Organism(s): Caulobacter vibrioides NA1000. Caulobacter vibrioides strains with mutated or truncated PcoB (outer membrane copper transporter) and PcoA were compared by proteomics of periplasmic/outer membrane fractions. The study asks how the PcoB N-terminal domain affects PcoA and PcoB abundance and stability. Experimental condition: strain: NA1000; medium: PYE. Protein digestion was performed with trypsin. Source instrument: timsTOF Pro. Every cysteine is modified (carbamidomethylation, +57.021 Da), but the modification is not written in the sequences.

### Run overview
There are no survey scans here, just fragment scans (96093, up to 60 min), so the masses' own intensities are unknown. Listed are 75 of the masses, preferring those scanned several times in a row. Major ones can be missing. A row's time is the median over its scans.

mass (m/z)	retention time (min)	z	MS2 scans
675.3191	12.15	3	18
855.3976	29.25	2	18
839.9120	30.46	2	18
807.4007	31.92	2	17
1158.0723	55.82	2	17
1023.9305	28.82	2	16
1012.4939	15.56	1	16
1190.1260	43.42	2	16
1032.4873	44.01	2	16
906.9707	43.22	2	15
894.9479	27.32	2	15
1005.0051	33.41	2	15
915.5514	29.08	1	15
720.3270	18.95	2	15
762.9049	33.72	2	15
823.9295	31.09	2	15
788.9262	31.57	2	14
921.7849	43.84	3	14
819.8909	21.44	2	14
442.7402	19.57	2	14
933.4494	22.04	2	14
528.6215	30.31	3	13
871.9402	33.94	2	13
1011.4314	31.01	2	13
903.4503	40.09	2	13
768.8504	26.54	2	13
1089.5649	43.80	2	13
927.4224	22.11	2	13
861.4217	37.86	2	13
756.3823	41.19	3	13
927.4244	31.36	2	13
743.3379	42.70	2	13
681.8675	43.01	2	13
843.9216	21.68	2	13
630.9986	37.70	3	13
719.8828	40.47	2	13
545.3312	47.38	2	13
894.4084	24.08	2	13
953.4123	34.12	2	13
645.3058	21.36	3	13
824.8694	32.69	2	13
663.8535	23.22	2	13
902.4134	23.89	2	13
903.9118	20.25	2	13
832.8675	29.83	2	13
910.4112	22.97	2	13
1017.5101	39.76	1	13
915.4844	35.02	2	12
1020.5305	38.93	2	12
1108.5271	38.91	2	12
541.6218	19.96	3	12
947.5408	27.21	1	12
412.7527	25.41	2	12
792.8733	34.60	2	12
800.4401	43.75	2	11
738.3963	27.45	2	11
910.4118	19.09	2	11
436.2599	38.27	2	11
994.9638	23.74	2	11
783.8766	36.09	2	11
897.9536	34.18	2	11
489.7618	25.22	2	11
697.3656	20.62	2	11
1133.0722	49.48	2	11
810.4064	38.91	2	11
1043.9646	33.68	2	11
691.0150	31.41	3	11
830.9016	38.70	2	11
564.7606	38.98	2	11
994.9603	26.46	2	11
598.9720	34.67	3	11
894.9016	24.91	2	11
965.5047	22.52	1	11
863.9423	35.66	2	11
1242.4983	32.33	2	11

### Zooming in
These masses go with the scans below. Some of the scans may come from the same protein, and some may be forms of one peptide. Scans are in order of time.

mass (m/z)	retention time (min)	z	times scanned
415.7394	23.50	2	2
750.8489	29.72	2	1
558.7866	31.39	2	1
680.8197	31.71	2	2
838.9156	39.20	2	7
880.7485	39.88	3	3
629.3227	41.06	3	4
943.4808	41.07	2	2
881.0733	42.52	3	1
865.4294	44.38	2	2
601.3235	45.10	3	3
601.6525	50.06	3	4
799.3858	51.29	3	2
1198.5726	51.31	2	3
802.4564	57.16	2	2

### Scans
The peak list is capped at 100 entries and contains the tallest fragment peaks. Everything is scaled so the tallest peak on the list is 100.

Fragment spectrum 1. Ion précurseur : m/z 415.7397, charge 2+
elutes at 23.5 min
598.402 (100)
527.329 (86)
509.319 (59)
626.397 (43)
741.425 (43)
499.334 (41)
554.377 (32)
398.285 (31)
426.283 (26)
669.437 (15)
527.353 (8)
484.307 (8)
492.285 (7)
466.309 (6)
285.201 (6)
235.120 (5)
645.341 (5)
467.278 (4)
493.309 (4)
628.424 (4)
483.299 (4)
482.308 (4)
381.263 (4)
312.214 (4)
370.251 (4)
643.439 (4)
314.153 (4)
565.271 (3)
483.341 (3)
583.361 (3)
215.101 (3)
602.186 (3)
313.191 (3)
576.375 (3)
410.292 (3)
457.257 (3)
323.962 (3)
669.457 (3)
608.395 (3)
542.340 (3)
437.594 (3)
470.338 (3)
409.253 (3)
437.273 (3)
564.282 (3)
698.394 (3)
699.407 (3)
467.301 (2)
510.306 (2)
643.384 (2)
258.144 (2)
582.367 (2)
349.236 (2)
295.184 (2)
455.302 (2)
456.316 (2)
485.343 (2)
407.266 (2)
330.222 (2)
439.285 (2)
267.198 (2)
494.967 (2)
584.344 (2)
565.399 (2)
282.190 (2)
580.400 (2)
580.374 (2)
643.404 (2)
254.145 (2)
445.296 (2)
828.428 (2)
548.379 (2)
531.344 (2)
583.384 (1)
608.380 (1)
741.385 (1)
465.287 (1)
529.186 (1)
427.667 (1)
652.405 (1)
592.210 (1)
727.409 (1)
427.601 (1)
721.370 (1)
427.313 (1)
Marked peaks: 426.28 (b4) | 527.33 (b5 +T) | 626.40 (b6 +V) | 741.43 (b7 +D) | 295.18 (b3-H2O) | 409.25 (b4-NH3) | 509.32 (b5-H2O) | 510.31 (b5-NH3) | 608.40 (b6-H2O) | 285.20 (a3) | 398.29 (a4) | 499.33 (a5) | 598.40 (a6)
Rank 1: RGVITVDA (0.90)
Protein: 4-hydroxyphenylpyruvate dioxygenase (CCNA_02616, A0A0H3CB33)

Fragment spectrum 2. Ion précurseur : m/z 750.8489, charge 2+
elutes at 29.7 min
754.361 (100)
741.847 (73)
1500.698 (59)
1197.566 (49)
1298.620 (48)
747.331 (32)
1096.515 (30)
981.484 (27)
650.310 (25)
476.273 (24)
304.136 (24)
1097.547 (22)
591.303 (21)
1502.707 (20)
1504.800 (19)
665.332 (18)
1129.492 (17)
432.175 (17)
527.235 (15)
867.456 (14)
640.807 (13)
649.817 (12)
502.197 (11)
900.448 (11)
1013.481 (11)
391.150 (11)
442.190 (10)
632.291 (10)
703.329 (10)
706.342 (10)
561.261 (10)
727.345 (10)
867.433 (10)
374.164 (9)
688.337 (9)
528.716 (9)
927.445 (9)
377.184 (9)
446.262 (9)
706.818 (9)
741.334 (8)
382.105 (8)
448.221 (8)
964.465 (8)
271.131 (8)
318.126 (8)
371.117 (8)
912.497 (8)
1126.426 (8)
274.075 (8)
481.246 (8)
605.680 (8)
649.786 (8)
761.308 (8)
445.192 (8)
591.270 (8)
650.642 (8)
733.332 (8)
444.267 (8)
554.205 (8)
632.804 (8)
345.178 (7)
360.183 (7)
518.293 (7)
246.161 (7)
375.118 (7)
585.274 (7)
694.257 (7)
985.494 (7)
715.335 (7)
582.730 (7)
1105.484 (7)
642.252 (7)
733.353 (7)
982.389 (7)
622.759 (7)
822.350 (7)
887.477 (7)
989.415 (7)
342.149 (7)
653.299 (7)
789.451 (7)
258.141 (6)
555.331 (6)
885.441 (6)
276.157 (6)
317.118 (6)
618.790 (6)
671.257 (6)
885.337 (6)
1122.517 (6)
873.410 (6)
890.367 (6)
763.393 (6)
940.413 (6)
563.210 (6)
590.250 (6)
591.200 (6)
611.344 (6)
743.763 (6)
Marked peaks: 276.16 (y2 +EK) | 476.27 (y4 +TV) | 591.30 (y5 +D) | 754.36 (y6 +Y) | 867.46 (y7 +I) | 981.48 (y8 +N) | 1096.52 (y9 +D) | 1197.57 (y10 +T) | 1298.62 (y11 +T) | 649.82 (y11 2+) | 715.34 (y12 2+ +M) | 304.14 (b3 +AMT) | 747.33 (b7) | 258.14 (y2-H2O) | 964.47 (y8-NH3) | 640.81 (y11-H2O 2+) | 706.34 (y12-H2O 2+) | 706.82 (y12-NH3 2+) | 502.20 (b5-H2O) | 741.85 (p-H2O 2+) | 1500.70 (p) | 432.18 (int(TTDN))
Rank 1: AMTTDNIYDTVEK (0.99)
Protein: 4-hydroxyphenylpyruvate dioxygenase (CCNA_02616, A0A0H3CB33)

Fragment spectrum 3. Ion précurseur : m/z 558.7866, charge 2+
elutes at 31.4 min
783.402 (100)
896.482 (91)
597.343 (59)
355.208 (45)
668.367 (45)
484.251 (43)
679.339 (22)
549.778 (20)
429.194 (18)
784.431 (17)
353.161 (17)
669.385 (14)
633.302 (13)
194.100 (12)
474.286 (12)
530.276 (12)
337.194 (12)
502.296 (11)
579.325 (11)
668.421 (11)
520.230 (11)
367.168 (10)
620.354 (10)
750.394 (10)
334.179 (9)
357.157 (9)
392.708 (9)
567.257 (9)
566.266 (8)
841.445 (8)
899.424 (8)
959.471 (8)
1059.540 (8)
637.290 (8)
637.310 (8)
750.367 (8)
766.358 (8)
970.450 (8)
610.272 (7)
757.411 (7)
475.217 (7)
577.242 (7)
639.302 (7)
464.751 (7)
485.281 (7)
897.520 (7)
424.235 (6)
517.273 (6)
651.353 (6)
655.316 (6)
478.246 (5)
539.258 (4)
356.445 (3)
Marked peaks: 355.21 (y3 +HAK) | 484.25 (y4 +E) | 597.34 (y5 +L) | 668.37 (y6 +A) | 783.40 (y7 +D) | 896.48 (y8 +L) | 1059.54 (y9 +Y) | 530.28 (y9 2+) | 334.18 (b3 +GYL) | 520.23 (b5 +DA) | 899.42 (b8 +LEH) | 970.45 (b9 +A) | 579.33 (y5-H2O) | 651.35 (y6-NH3) | 766.36 (y7-NH3) | 549.78 (p-H2O 2+) | 429.19 (int(DALE))
Rank 1: GYLDALEHAK (0.99)
Protein: CelR-family transcriptional regulator (CCNA_02367, A0A0H3CA99)

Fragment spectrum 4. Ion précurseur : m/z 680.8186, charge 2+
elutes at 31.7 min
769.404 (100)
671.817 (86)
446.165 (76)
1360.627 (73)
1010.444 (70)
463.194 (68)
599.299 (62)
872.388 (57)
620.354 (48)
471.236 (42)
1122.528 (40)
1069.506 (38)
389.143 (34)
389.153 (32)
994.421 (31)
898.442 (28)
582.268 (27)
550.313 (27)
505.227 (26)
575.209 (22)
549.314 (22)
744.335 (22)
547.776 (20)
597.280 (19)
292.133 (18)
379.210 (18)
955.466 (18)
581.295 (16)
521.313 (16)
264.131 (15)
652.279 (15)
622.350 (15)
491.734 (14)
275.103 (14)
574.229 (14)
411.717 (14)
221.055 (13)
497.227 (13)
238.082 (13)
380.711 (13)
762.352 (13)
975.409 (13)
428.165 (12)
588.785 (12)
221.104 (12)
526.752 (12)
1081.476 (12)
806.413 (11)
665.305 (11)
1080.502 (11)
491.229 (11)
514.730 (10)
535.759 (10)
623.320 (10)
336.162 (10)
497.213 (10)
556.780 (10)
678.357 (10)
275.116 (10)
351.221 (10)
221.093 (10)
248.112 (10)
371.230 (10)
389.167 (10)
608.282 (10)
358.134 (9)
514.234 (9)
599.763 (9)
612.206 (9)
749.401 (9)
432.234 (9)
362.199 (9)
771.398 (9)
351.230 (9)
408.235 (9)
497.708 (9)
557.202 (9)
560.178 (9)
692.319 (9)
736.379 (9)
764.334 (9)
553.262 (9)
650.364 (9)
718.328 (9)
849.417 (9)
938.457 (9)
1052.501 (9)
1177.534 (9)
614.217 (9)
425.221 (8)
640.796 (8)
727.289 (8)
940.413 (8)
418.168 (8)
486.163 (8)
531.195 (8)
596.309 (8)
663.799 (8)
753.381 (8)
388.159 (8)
Marked peaks: 221.09 (y2 +AM) | 471.24 (y4 +HL) | 599.30 (y5 +Q) | 769.40 (y7 +GI) | 898.44 (y8 +E) | 955.47 (y9 +G) | 1069.51 (y10 +N) | 292.13 (b2 +QY) | 463.19 (b4 +NG) | 762.35 (b7 +EGI) | 514.23 (b9 2+ +QH) | 582.27 (y5-NH3) | 938.46 (y9-NH3) | 1052.50 (y10-NH3) | 526.75 (y10-NH3 2+) | 608.28 (y11-NH3 2+) | 275.10 (b2-NH3) | 388.16 (b3-H2O) | 389.14 (b3-NH3) | 446.17 (b4-NH3) | 574.23 (b5-H2O) | 575.21 (b5-NH3) | 744.34 (b7-H2O) | 872.39 (b8-H2O) | 1010.44 (b9-NH3) | 505.23 (b9-H2O 2+) | 1122.53 (b10-H2O) | 597.28 (b11-H2O 2+) | 264.13 (a2) | 671.82 (p-H2O 2+) | 1360.63 (p) | 358.13 (int(NGEG)) | 379.21 (int(IQH))
Rank 1: QYNGEGIQHLAM (0.99)
Protein: 4-hydroxyphenylpyruvate dioxygenase (CCNA_02616, A0A0H3CB33)

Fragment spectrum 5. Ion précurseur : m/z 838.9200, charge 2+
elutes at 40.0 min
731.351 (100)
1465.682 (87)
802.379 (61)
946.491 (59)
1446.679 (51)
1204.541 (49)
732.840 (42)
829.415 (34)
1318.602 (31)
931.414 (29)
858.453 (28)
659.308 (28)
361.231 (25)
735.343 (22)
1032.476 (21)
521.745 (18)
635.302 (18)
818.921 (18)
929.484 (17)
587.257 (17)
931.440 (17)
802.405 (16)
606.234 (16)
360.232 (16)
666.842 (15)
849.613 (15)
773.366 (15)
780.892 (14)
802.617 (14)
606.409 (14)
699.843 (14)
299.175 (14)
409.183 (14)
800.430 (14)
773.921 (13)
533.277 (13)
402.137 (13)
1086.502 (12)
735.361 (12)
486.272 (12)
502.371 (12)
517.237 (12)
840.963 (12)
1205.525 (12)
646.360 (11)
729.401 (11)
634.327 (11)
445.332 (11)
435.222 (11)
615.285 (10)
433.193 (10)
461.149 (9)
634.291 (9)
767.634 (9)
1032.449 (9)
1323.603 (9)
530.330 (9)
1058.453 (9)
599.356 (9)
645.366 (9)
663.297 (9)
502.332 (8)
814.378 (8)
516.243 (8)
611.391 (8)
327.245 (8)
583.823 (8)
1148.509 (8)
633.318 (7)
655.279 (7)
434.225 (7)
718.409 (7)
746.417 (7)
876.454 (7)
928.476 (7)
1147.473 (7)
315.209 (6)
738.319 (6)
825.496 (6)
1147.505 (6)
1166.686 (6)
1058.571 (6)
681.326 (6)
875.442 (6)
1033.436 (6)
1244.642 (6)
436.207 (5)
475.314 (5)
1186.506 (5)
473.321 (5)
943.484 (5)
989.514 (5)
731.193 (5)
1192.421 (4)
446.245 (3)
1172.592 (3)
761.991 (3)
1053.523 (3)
Marked peaks: 434.23 (y3 +MQR) | 634.29 (y5 +EA) | 731.35 (y6 +P) | 802.38 (y7 +A) | 931.44 (y8 +E) | 1032.48 (y9 +T) | 1147.51 (y10 +D) | 1204.54 (y11 +G) | 659.31 (y12 2+ +L) | 732.84 (y13 2+ +F) | 360.23 (b3 +IVF) | 473.32 (b4 +L) | 530.33 (b5 +G) | 645.37 (b6 +D) | 746.42 (b7 +T) | 875.44 (b8 +E) | 946.49 (b9 +A) | 1172.59 (b11 +PE) | 1186.51 (y11-H2O) | 1446.68 (y13-H2O) | 773.37 (y14-H2O 2+) | 928.48 (b9-H2O) | 1148.51 (y10 isotope)
Rank 1: IVFLGDTEAPEAMQR (0.99)
Protein: CelR-family transcriptional regulator (CCNA_02367, A0A0H3CA99)

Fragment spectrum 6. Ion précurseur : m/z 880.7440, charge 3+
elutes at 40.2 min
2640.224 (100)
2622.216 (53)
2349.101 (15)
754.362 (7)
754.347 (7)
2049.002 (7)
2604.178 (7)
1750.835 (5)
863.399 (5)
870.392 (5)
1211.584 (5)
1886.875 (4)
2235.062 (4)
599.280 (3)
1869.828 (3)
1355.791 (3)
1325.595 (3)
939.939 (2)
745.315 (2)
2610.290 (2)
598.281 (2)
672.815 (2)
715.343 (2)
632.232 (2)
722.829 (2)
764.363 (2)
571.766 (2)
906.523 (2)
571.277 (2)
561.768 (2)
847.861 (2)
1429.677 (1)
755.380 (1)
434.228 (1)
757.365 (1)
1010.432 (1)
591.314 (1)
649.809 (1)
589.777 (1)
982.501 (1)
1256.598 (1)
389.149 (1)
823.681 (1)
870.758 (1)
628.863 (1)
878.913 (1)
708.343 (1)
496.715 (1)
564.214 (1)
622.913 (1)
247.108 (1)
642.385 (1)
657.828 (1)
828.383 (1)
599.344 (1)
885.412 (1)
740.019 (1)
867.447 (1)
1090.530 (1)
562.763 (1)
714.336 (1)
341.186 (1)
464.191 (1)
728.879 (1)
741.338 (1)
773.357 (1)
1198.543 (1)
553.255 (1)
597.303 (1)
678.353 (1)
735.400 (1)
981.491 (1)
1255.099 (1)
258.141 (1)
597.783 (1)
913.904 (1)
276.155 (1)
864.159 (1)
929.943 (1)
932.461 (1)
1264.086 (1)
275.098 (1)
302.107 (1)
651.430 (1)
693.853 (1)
Relative to scan 2, the neutral mass is about 1139.53 Da heavier. The peaks in common include scan 2's y2, y6, y7, y8 and y11 2+. Moved by the same mass: scan 2's b7 to 1886.88 (b17 here).
Marked peaks: 276.16 (y2 +EK) | 754.36 (y6) | 867.45 (y7 +I) | 434.23 (y7 2+) | 981.49 (y8 +N) | 599.28 (y10 2+ +TD) | 649.81 (y11 2+ +T) | 1750.84 (y15) | 939.94 (y16 2+ +Q) | 2049.00 (y18 +GI) | 2235.06 (y20 +GE) | 2349.10 (y21 +N) | 1256.60 (y22 2+ +Y) | 1211.58 (b11) | 1886.88 (b17) | 258.14 (y2-H2O) | 389.15 (b3-NH3) | 632.23 (b6-NH3) | 745.32 (b7-NH3) | 1010.43 (b9-NH3) | 561.77 (b10-H2O 2+) | 597.78 (b11-NH3 2+) | 1325.60 (b12-NH3) | 1869.83 (b17-NH3) | 2640.22 (p) | 982.50 (y8 isotope)
Rank 1: QYNGEGIQHLAMTTDNIYDTVEK (0.99)
Protein: 4-hydroxyphenylpyruvate dioxygenase (CCNA_02616, A0A0H3CB33)

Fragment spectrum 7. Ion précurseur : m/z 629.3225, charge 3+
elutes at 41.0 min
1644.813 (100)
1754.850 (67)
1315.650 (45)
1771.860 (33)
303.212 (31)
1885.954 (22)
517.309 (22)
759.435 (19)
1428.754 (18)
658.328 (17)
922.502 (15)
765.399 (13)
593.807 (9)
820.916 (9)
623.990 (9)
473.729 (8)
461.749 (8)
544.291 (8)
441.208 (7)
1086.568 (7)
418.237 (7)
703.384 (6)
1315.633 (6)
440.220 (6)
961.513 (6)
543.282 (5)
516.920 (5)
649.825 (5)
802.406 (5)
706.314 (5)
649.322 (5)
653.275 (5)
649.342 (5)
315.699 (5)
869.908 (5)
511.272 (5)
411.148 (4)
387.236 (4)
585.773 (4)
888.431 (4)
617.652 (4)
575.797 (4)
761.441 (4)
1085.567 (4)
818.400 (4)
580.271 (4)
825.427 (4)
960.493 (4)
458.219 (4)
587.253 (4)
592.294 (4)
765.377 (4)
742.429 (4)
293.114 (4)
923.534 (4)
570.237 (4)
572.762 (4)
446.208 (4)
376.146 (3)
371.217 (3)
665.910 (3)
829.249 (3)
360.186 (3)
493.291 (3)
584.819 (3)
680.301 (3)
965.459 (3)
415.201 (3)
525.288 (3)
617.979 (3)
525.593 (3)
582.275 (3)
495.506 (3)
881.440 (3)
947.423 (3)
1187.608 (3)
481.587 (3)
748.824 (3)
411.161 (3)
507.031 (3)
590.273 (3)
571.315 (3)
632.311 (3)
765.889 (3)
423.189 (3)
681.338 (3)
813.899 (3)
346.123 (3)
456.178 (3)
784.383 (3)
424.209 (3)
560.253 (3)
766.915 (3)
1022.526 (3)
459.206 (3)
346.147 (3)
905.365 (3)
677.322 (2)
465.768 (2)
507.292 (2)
Marked peaks: 303.21 (y2 +KR) | 418.24 (y3 +D) | 517.31 (y4 +V) | 315.70 (y5 2+ +L) | 759.44 (y6 +E) | 922.50 (y7 +Y) | 461.75 (y7 2+) | 1085.57 (y8 +Y) | 543.28 (y8 2+) | 593.81 (y9 2+ +T) | 1315.65 (y10 +E) | 658.33 (y10 2+) | 1428.75 (y11 +I) | 765.40 (y12 2+ +T) | 1644.81 (y13 +D) | 458.22 (b4) | 571.32 (b5 +I) | 371.22 (y6-H2O 2+) | 649.32 (y10-H2O 2+) | 649.83 (y10-NH3 2+) | 813.90 (y13-H2O 2+) | 1754.85 (y14-H2O) | 440.22 (b4-H2O) | 784.38 (b7-NH3) | 947.42 (b8-NH3) | 1885.95 (p) | 293.11 (int(YE)) | 456.18 (int(YYE)) | 459.21 (int(DTIE))
Rank 1: LQDTIETYYELVDKR (0.99)
Protein: 4-hydroxyphenylpyruvate dioxygenase (CCNA_02616, A0A0H3CB33)

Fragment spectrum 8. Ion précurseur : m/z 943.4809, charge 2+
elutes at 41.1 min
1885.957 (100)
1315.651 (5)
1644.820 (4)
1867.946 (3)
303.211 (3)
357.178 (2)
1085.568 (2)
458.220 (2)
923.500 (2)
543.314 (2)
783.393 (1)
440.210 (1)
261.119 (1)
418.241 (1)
Same neutral mass as scan 7, at another charge and at about the same time. Recurring here: scan 7's b4, y2, y3, y8, y10 and y13.
Marked peaks: 303.21 (y2 +KR) | 418.24 (y3 +D) | 1085.57 (y8) | 1315.65 (y10 +ET) | 1644.82 (y13 +DTI) | 357.18 (b3 +LQD) | 458.22 (b4 +T) | 440.21 (b4-H2O) | 783.39 (b7-H2O) | 1885.96 (p)
Rank 1: LQDTIETYYELVDKR (0.99)
Protein: 4-hydroxyphenylpyruvate dioxygenase (CCNA_02616, A0A0H3CB33)

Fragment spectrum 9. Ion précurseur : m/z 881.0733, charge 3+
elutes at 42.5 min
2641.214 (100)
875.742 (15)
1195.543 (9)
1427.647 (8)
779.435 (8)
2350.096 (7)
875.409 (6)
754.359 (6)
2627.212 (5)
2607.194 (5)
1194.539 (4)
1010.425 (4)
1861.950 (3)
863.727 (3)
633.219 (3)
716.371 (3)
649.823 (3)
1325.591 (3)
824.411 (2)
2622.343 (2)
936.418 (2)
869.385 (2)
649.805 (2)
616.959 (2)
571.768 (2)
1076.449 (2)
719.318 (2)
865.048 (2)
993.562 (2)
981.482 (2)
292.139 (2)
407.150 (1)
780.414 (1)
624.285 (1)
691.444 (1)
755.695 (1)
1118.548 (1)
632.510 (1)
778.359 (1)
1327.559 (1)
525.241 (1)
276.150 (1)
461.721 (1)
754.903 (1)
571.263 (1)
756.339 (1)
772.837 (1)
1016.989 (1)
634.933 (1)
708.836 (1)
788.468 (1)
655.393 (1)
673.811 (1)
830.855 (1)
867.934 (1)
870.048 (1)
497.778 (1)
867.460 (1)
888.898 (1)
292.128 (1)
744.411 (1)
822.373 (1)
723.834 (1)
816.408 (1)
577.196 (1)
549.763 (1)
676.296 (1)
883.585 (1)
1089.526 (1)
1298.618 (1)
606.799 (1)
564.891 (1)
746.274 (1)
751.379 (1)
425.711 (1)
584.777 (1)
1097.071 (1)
Relative to scan 6, this peptide measures about 0.99 Da heavier. Recurring here: that scan's y6, y7, y8 and y11 2+. Moved by the same mass: that scan's y21 to 2350.10.
Marked peaks: 754.36 (y6) | 867.46 (y7 +I) | 981.48 (y8 +N) | 1298.62 (y11 +TTD) | 649.81 (y11 2+) | 1089.53 (y19 2+) | 2350.10 (y21 +N[Deamidated]G) | 292.13 (b2 +QY) | 407.15 (b3 +N[Deamidated]) | 571.26 (b10 2+) | 830.86 (b15 2+) | 425.71 (y7-NH3 2+) | 633.22 (b6-NH3) | 1010.43 (b9-H2O) | 1194.54 (b11-H2O) | 1195.54 (b11-NH3) | 1325.59 (b12-H2O) | 1427.65 (b13-NH3) | 875.41 (p-NH3 3+) | 2641.21 (p) | 875.74 (p-NH3 3+ isotope)
Rank 1: QYN[Deamidated]GEGIQHLAMTTDNIYDTVEK (0.90)
Protein: 4-hydroxyphenylpyruvate dioxygenase (CCNA_02616, A0A0H3CB33)

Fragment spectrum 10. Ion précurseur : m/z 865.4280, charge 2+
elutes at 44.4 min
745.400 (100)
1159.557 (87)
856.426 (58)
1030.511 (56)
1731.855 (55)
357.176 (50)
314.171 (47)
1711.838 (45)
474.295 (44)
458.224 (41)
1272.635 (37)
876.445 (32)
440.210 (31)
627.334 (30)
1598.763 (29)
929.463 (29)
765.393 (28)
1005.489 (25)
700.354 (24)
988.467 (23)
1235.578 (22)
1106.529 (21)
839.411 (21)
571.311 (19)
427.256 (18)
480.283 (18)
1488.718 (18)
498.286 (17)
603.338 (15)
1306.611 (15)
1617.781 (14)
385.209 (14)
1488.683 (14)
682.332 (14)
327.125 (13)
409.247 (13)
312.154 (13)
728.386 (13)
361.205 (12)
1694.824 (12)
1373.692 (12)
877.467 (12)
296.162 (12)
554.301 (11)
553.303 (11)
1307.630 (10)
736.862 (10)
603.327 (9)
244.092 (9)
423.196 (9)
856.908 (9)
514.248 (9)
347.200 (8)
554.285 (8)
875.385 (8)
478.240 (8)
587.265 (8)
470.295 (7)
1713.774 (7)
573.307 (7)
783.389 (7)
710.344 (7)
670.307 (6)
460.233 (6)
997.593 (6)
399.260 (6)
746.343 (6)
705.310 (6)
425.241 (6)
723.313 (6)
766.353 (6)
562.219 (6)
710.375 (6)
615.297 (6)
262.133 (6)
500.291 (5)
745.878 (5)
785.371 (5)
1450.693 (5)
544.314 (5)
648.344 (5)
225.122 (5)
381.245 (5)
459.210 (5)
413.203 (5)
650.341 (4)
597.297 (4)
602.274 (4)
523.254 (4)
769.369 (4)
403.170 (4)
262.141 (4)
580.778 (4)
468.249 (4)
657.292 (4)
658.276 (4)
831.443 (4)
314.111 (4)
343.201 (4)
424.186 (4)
Compared with scan 7, this peptide measures about 156.10 Da lighter. Shared peaks include that scan's b4 and b5. Moved by the same mass: scan 7's y3 to 262.14 (y2 here), y4 to 361.21 (y3 here), y6 to 603.34 (y5 here), y8 to 929.46 (y7 here), y10 to 1159.56 (y9 here).
Marked peaks: 262.14 (y2 +DK) | 361.21 (y3 +V) | 474.30 (y4 +L) | 603.34 (y5 +E) | 929.46 (y7 +YY) | 1030.51 (y8 +T) | 1159.56 (y9 +E) | 1272.64 (y10 +I) | 1373.69 (y11 +T) | 1488.72 (y12 +D) | 357.18 (b3 +LQD) | 458.22 (b4 +T) | 571.31 (b5 +I) | 700.35 (b6 +E) | 343.20 (y3-H2O) | 1598.76 (y13-H2O) | 225.12 (b2-NH3) | 440.21 (b4-H2O) | 553.30 (b5-H2O) | 554.29 (b5-NH3) | 783.39 (b7-H2O) | 856.43 (p-H2O 2+) | 244.09 (int(QD)) | 459.21 (int(DTIE))
Rank 1: LQDTIETYYELVDK (0.99)
Protein: 4-hydroxyphenylpyruvate dioxygenase (CCNA_02616, A0A0H3CB33)

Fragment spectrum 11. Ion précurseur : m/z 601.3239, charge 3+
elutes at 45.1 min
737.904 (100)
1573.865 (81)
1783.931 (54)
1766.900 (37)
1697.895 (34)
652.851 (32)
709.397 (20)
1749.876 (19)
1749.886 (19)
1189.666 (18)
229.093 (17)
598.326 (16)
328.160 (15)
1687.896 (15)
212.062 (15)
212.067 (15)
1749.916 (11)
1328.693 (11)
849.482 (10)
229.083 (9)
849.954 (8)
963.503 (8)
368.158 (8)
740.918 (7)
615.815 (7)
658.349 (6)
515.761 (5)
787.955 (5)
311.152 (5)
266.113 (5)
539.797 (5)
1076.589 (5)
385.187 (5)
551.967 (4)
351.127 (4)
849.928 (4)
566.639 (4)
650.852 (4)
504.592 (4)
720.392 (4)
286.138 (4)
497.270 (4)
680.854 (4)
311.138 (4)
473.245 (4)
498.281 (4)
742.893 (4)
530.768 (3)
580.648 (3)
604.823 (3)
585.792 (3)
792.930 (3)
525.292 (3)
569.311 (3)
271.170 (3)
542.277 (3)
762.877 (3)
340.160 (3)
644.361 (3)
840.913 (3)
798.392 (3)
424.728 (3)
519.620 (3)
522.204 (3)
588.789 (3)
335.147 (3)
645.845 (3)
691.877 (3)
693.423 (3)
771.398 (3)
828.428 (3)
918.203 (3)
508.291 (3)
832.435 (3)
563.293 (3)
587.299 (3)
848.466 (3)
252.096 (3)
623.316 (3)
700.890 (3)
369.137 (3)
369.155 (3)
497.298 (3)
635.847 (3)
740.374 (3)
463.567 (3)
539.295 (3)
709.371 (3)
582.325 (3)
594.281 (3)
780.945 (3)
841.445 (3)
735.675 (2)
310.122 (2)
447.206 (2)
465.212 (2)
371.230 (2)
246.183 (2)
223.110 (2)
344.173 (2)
Marked peaks: 246.18 (y2 +VK) | 598.33 (y5 +THN) | 848.47 (y7 +HL) | 963.50 (y8 +D) | 1076.59 (y9 +L) | 1189.67 (y10 +L) | 652.85 (y11 2+ +D) | 709.40 (y12 2+ +L) | 737.90 (y13 2+ +G) | 1573.87 (y14 +V) | 525.29 (y14 3+) | 1687.90 (y15 +N) | 229.09 (b2 +NN) | 328.16 (b3 +V) | 385.19 (b4 +G) | 828.43 (b15 2+) | 473.25 (y8-H2O 2+) | 700.89 (y12-NH3 2+) | 212.07 (b2-NH3) | 311.14 (b3-NH3) | 368.16 (b4-NH3) | 286.14 (int(GLD))
Rank 1: NNVGLDLLDHLTHNVK (0.99)
Protein: 4-hydroxyphenylpyruvate dioxygenase (CCNA_02616, A0A0H3CB33)

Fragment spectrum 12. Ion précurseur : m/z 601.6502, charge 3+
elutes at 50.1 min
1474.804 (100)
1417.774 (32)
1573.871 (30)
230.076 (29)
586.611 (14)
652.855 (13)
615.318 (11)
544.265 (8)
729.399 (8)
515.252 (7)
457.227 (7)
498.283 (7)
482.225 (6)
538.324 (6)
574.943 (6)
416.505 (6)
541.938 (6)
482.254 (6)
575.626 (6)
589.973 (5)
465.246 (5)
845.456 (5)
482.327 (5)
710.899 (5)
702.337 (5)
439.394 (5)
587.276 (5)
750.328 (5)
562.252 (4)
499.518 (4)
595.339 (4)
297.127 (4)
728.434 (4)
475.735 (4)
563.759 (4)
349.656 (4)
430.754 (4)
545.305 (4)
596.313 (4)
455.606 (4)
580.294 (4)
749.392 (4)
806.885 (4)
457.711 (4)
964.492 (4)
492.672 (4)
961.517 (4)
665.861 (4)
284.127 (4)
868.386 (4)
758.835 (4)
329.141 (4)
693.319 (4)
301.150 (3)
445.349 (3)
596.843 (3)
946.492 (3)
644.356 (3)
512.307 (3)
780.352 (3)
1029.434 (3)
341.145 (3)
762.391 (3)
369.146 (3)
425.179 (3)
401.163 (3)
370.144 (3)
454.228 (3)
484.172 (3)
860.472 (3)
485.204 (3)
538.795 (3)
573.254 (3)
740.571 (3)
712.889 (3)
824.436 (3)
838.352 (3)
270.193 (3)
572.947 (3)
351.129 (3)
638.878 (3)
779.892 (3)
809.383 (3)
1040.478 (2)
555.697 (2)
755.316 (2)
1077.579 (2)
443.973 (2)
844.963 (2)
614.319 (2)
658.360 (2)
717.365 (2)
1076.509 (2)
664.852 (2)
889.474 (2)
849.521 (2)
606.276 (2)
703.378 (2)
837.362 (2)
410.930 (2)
Against scan 11, the neutral mass is about 0.98 Da heavier. Recurring here: that scan's y11 2+ and y14. Shifted by that mass: that scan's b2 to 230.08, b3 to 329.14.
Marked peaks: 482.25 (y8 2+) | 538.80 (y9 2+ +L) | 595.34 (y10 2+ +L) | 652.86 (y11 2+ +D) | 1417.77 (y12 +L) | 1474.80 (y13 +G) | 1573.87 (y14 +V) | 844.96 (y15 2+ +N[Deamidated]) | 230.08 (b2 +NN[Deamidated]) | 329.14 (b3 +V) | 946.49 (y8-NH3) | 729.40 (y13-NH3 2+) | 369.15 (b4-NH3) | 482.23 (b5-NH3) | 301.15 (a3) | 457.23 (int(DLLD))
Rank 1: NN[Deamidated]VGLDLLDHLTHNVK (0.80) / N[Deamidated]NVGLDLLDHLTHNVK (0.15)
Protein: 4-hydroxyphenylpyruvate dioxygenase (CCNA_02616, A0A0H3CB33)

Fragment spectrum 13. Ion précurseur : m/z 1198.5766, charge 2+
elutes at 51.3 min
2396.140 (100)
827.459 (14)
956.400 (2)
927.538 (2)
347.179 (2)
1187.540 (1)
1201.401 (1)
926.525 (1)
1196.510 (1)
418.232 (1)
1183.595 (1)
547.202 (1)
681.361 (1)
Marked peaks: 418.23 (y4) | 827.46 (y9) | 926.53 (y10 +V) | 956.40 (b9) | 2396.14 (p)
Rank 1: YGDAGTIYDAWEQVPGAALAEAK (0.60)
Protein: 4-hydroxyphenylpyruvate dioxygenase (CCNA_02616, A0A0H3CB33), if the peptide is right

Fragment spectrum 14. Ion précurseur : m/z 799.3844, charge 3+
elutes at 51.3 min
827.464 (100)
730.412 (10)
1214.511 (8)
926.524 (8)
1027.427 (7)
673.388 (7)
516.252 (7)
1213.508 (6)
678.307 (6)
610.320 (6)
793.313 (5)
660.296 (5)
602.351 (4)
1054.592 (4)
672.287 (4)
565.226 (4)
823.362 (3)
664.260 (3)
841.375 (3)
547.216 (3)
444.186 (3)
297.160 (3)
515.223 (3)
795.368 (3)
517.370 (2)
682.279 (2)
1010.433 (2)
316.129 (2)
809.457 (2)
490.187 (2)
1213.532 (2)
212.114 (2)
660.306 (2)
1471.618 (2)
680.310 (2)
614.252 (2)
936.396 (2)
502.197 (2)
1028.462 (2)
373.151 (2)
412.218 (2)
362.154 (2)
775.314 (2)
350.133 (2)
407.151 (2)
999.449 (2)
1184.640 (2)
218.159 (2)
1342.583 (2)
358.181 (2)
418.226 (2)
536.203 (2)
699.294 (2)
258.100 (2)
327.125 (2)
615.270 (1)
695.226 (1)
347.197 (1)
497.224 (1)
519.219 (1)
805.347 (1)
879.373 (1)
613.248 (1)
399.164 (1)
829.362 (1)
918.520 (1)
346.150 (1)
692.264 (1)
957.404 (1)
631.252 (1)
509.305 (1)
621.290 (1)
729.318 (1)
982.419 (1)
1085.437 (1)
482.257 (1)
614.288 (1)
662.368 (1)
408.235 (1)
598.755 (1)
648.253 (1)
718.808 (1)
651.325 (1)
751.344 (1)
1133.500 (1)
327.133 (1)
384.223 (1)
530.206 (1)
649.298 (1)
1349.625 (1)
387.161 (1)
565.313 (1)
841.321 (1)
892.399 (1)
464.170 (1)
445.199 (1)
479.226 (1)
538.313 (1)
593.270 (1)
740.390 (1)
Marked peaks: 347.20 (y3 +EAK) | 418.23 (y4 +A) | 602.35 (y6 +AL) | 673.39 (y7 +A) | 730.41 (y8 +G) | 827.46 (y9 +P) | 926.52 (y10 +V) | 1054.59 (y11 +Q) | 407.15 (b4) | 464.17 (b5 +G) | 565.23 (b6 +T) | 678.31 (b7 +I) | 841.38 (b8 +Y) | 1027.43 (b10 +DA) | 1213.51 (b11 +W) | 1342.58 (b12 +E) | 809.46 (y9-H2O) | 547.22 (b6-H2O) | 660.30 (b7-H2O) | 823.36 (b8-H2O) | 316.13 (int(WE)) | 350.13 (int(YDA)) | 373.15 (int(DAW)) | 444.19 (int(WEQ)) | 502.20 (int(DAWE)) | 515.22 (int(AWEQ)) | 1214.51 (b11 isotope)
Rank 1: YGDAGTIYDAWEQVPGAALAEAK (0.99)
Protein: 4-hydroxyphenylpyruvate dioxygenase (CCNA_02616, A0A0H3CB33)

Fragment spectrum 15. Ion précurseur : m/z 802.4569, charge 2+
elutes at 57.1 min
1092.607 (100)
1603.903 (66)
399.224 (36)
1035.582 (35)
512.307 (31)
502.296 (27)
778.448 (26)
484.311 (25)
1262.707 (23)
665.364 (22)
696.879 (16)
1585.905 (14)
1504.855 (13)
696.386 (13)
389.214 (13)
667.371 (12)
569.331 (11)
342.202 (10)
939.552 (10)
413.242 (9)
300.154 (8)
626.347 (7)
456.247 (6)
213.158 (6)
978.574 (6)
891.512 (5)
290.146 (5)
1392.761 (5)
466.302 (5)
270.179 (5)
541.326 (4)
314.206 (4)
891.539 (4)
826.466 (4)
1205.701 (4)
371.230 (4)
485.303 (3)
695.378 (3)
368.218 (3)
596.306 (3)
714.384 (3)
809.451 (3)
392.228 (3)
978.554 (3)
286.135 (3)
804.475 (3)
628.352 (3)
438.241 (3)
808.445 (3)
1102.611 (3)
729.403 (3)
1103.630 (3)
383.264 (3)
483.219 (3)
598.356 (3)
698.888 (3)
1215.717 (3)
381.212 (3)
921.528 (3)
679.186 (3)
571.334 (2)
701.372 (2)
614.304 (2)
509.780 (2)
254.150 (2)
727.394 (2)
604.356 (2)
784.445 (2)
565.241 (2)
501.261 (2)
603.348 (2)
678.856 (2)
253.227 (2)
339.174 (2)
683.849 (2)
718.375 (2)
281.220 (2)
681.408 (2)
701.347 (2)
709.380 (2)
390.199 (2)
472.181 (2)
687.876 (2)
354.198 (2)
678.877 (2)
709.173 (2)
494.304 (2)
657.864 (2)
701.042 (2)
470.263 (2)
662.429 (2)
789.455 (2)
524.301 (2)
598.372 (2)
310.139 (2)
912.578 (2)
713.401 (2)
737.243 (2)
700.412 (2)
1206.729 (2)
Marked peaks: 290.15 (y2 +DR) | 389.21 (y3 +V) | 502.30 (y4 +L) | 665.36 (y5 +Y) | 778.45 (y6 +L) | 891.54 (y7 +L) | 978.55 (y8 +S) | 1035.58 (y9 +G) | 1092.61 (y10 +G) | 1205.70 (y11 +I) | 603.35 (y11 2+) | 1262.71 (y12 +G) | 696.39 (y13 2+ +E) | 1504.86 (y14 +L) | 213.16 (b2 +VL) | 342.20 (b3 +E) | 399.22 (b4 +G) | 512.31 (b5 +I) | 569.33 (b6 +G) | 626.35 (b7 +G) | 826.47 (b9 +SL) | 939.55 (b10 +L) | 1102.61 (b11 +Y) | 1215.72 (b12 +L) | 509.78 (y9-NH3 2+) | 687.88 (y13-NH3 2+) | 381.21 (b4-H2O) | 494.30 (b5-H2O) | 695.38 (b8-H2O) | 808.45 (b9-H2O) | 921.53 (b10-H2O) | 314.21 (a3) | 371.23 (a4) | 484.31 (a5) | 598.36 (a7) | 1603.90 (p) | 300.15 (int(LEG)) | 413.24 (int(LEGI))
Rank 1: VLEGIGGSLLYLVDR (0.99)
Protein: 4-hydroxyphenylpyruvate dioxygenase (CCNA_02616, A0A0H3CB33)

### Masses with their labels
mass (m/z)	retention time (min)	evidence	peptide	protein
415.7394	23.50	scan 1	RGVITVDA	4-hydroxyphenylpyruvate dioxygenase (A0A0H3CB33)
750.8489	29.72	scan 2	AMTTDNIYDTVEK	4-hydroxyphenylpyruvate dioxygenase (A0A0H3CB33)
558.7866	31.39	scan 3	GYLDALEHAK	CelR-family transcriptional regulator (A0A0H3CA99)
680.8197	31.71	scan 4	QYNGEGIQHLAM	4-hydroxyphenylpyruvate dioxygenase (A0A0H3CB33)
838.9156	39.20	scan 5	IVFLGDTEAPEAMQR	CelR-family transcriptional regulator (A0A0H3CA99)
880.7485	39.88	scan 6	QYNGEGIQHLAMTTDNIYDTVEK	4-hydroxyphenylpyruvate dioxygenase (A0A0H3CB33)
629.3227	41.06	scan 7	LQDTIETYYELVDKR	4-hydroxyphenylpyruvate dioxygenase (A0A0H3CB33)
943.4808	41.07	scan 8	LQDTIETYYELVDKR	4-hydroxyphenylpyruvate dioxygenase (A0A0H3CB33)
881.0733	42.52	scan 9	QYN[Deamidated]GEGIQHLAMTTDNIYDTVEK	4-hydroxyphenylpyruvate dioxygenase (A0A0H3CB33)
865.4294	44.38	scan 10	LQDTIETYYELVDK	4-hydroxyphenylpyruvate dioxygenase (A0A0H3CB33)
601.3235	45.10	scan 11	NNVGLDLLDHLTHNVK	4-hydroxyphenylpyruvate dioxygenase (A0A0H3CB33)
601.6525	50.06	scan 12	NN[Deamidated]VGLDLLDHLTHNVK (site uncertain)	4-hydroxyphenylpyruvate dioxygenase (A0A0H3CB33)
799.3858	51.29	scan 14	YGDAGTIYDAWEQVPGAALAEAK	4-hydroxyphenylpyruvate dioxygenase (A0A0H3CB33)
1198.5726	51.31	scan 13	YGDAGTIYDAWEQVPGAALAEAK (uncertain)	4-hydroxyphenylpyruvate dioxygenase (A0A0H3CB33), if the peptide is right
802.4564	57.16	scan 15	VLEGIGGSLLYLVDR	4-hydroxyphenylpyruvate dioxygenase (A0A0H3CB33)

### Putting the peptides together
- Scans 1, 2, 4, 6, 7, 8, 9, 10, 11, 12, 14 and 15: 9 peptides of 4-hydroxyphenylpyruvate dioxygenase (CCNA_02616, A0A0H3CB33). These scans cover residues 117-170, 234-256, 264-278 and 350-357 of its 357 residues. Scan 13 may belong here too.
- Scans 3 and 5: 2 peptides of CelR-family transcriptional regulator (CCNA_02367, A0A0H3CA99). These scans cover residues 214-228 and 231-240 of its 362 residues.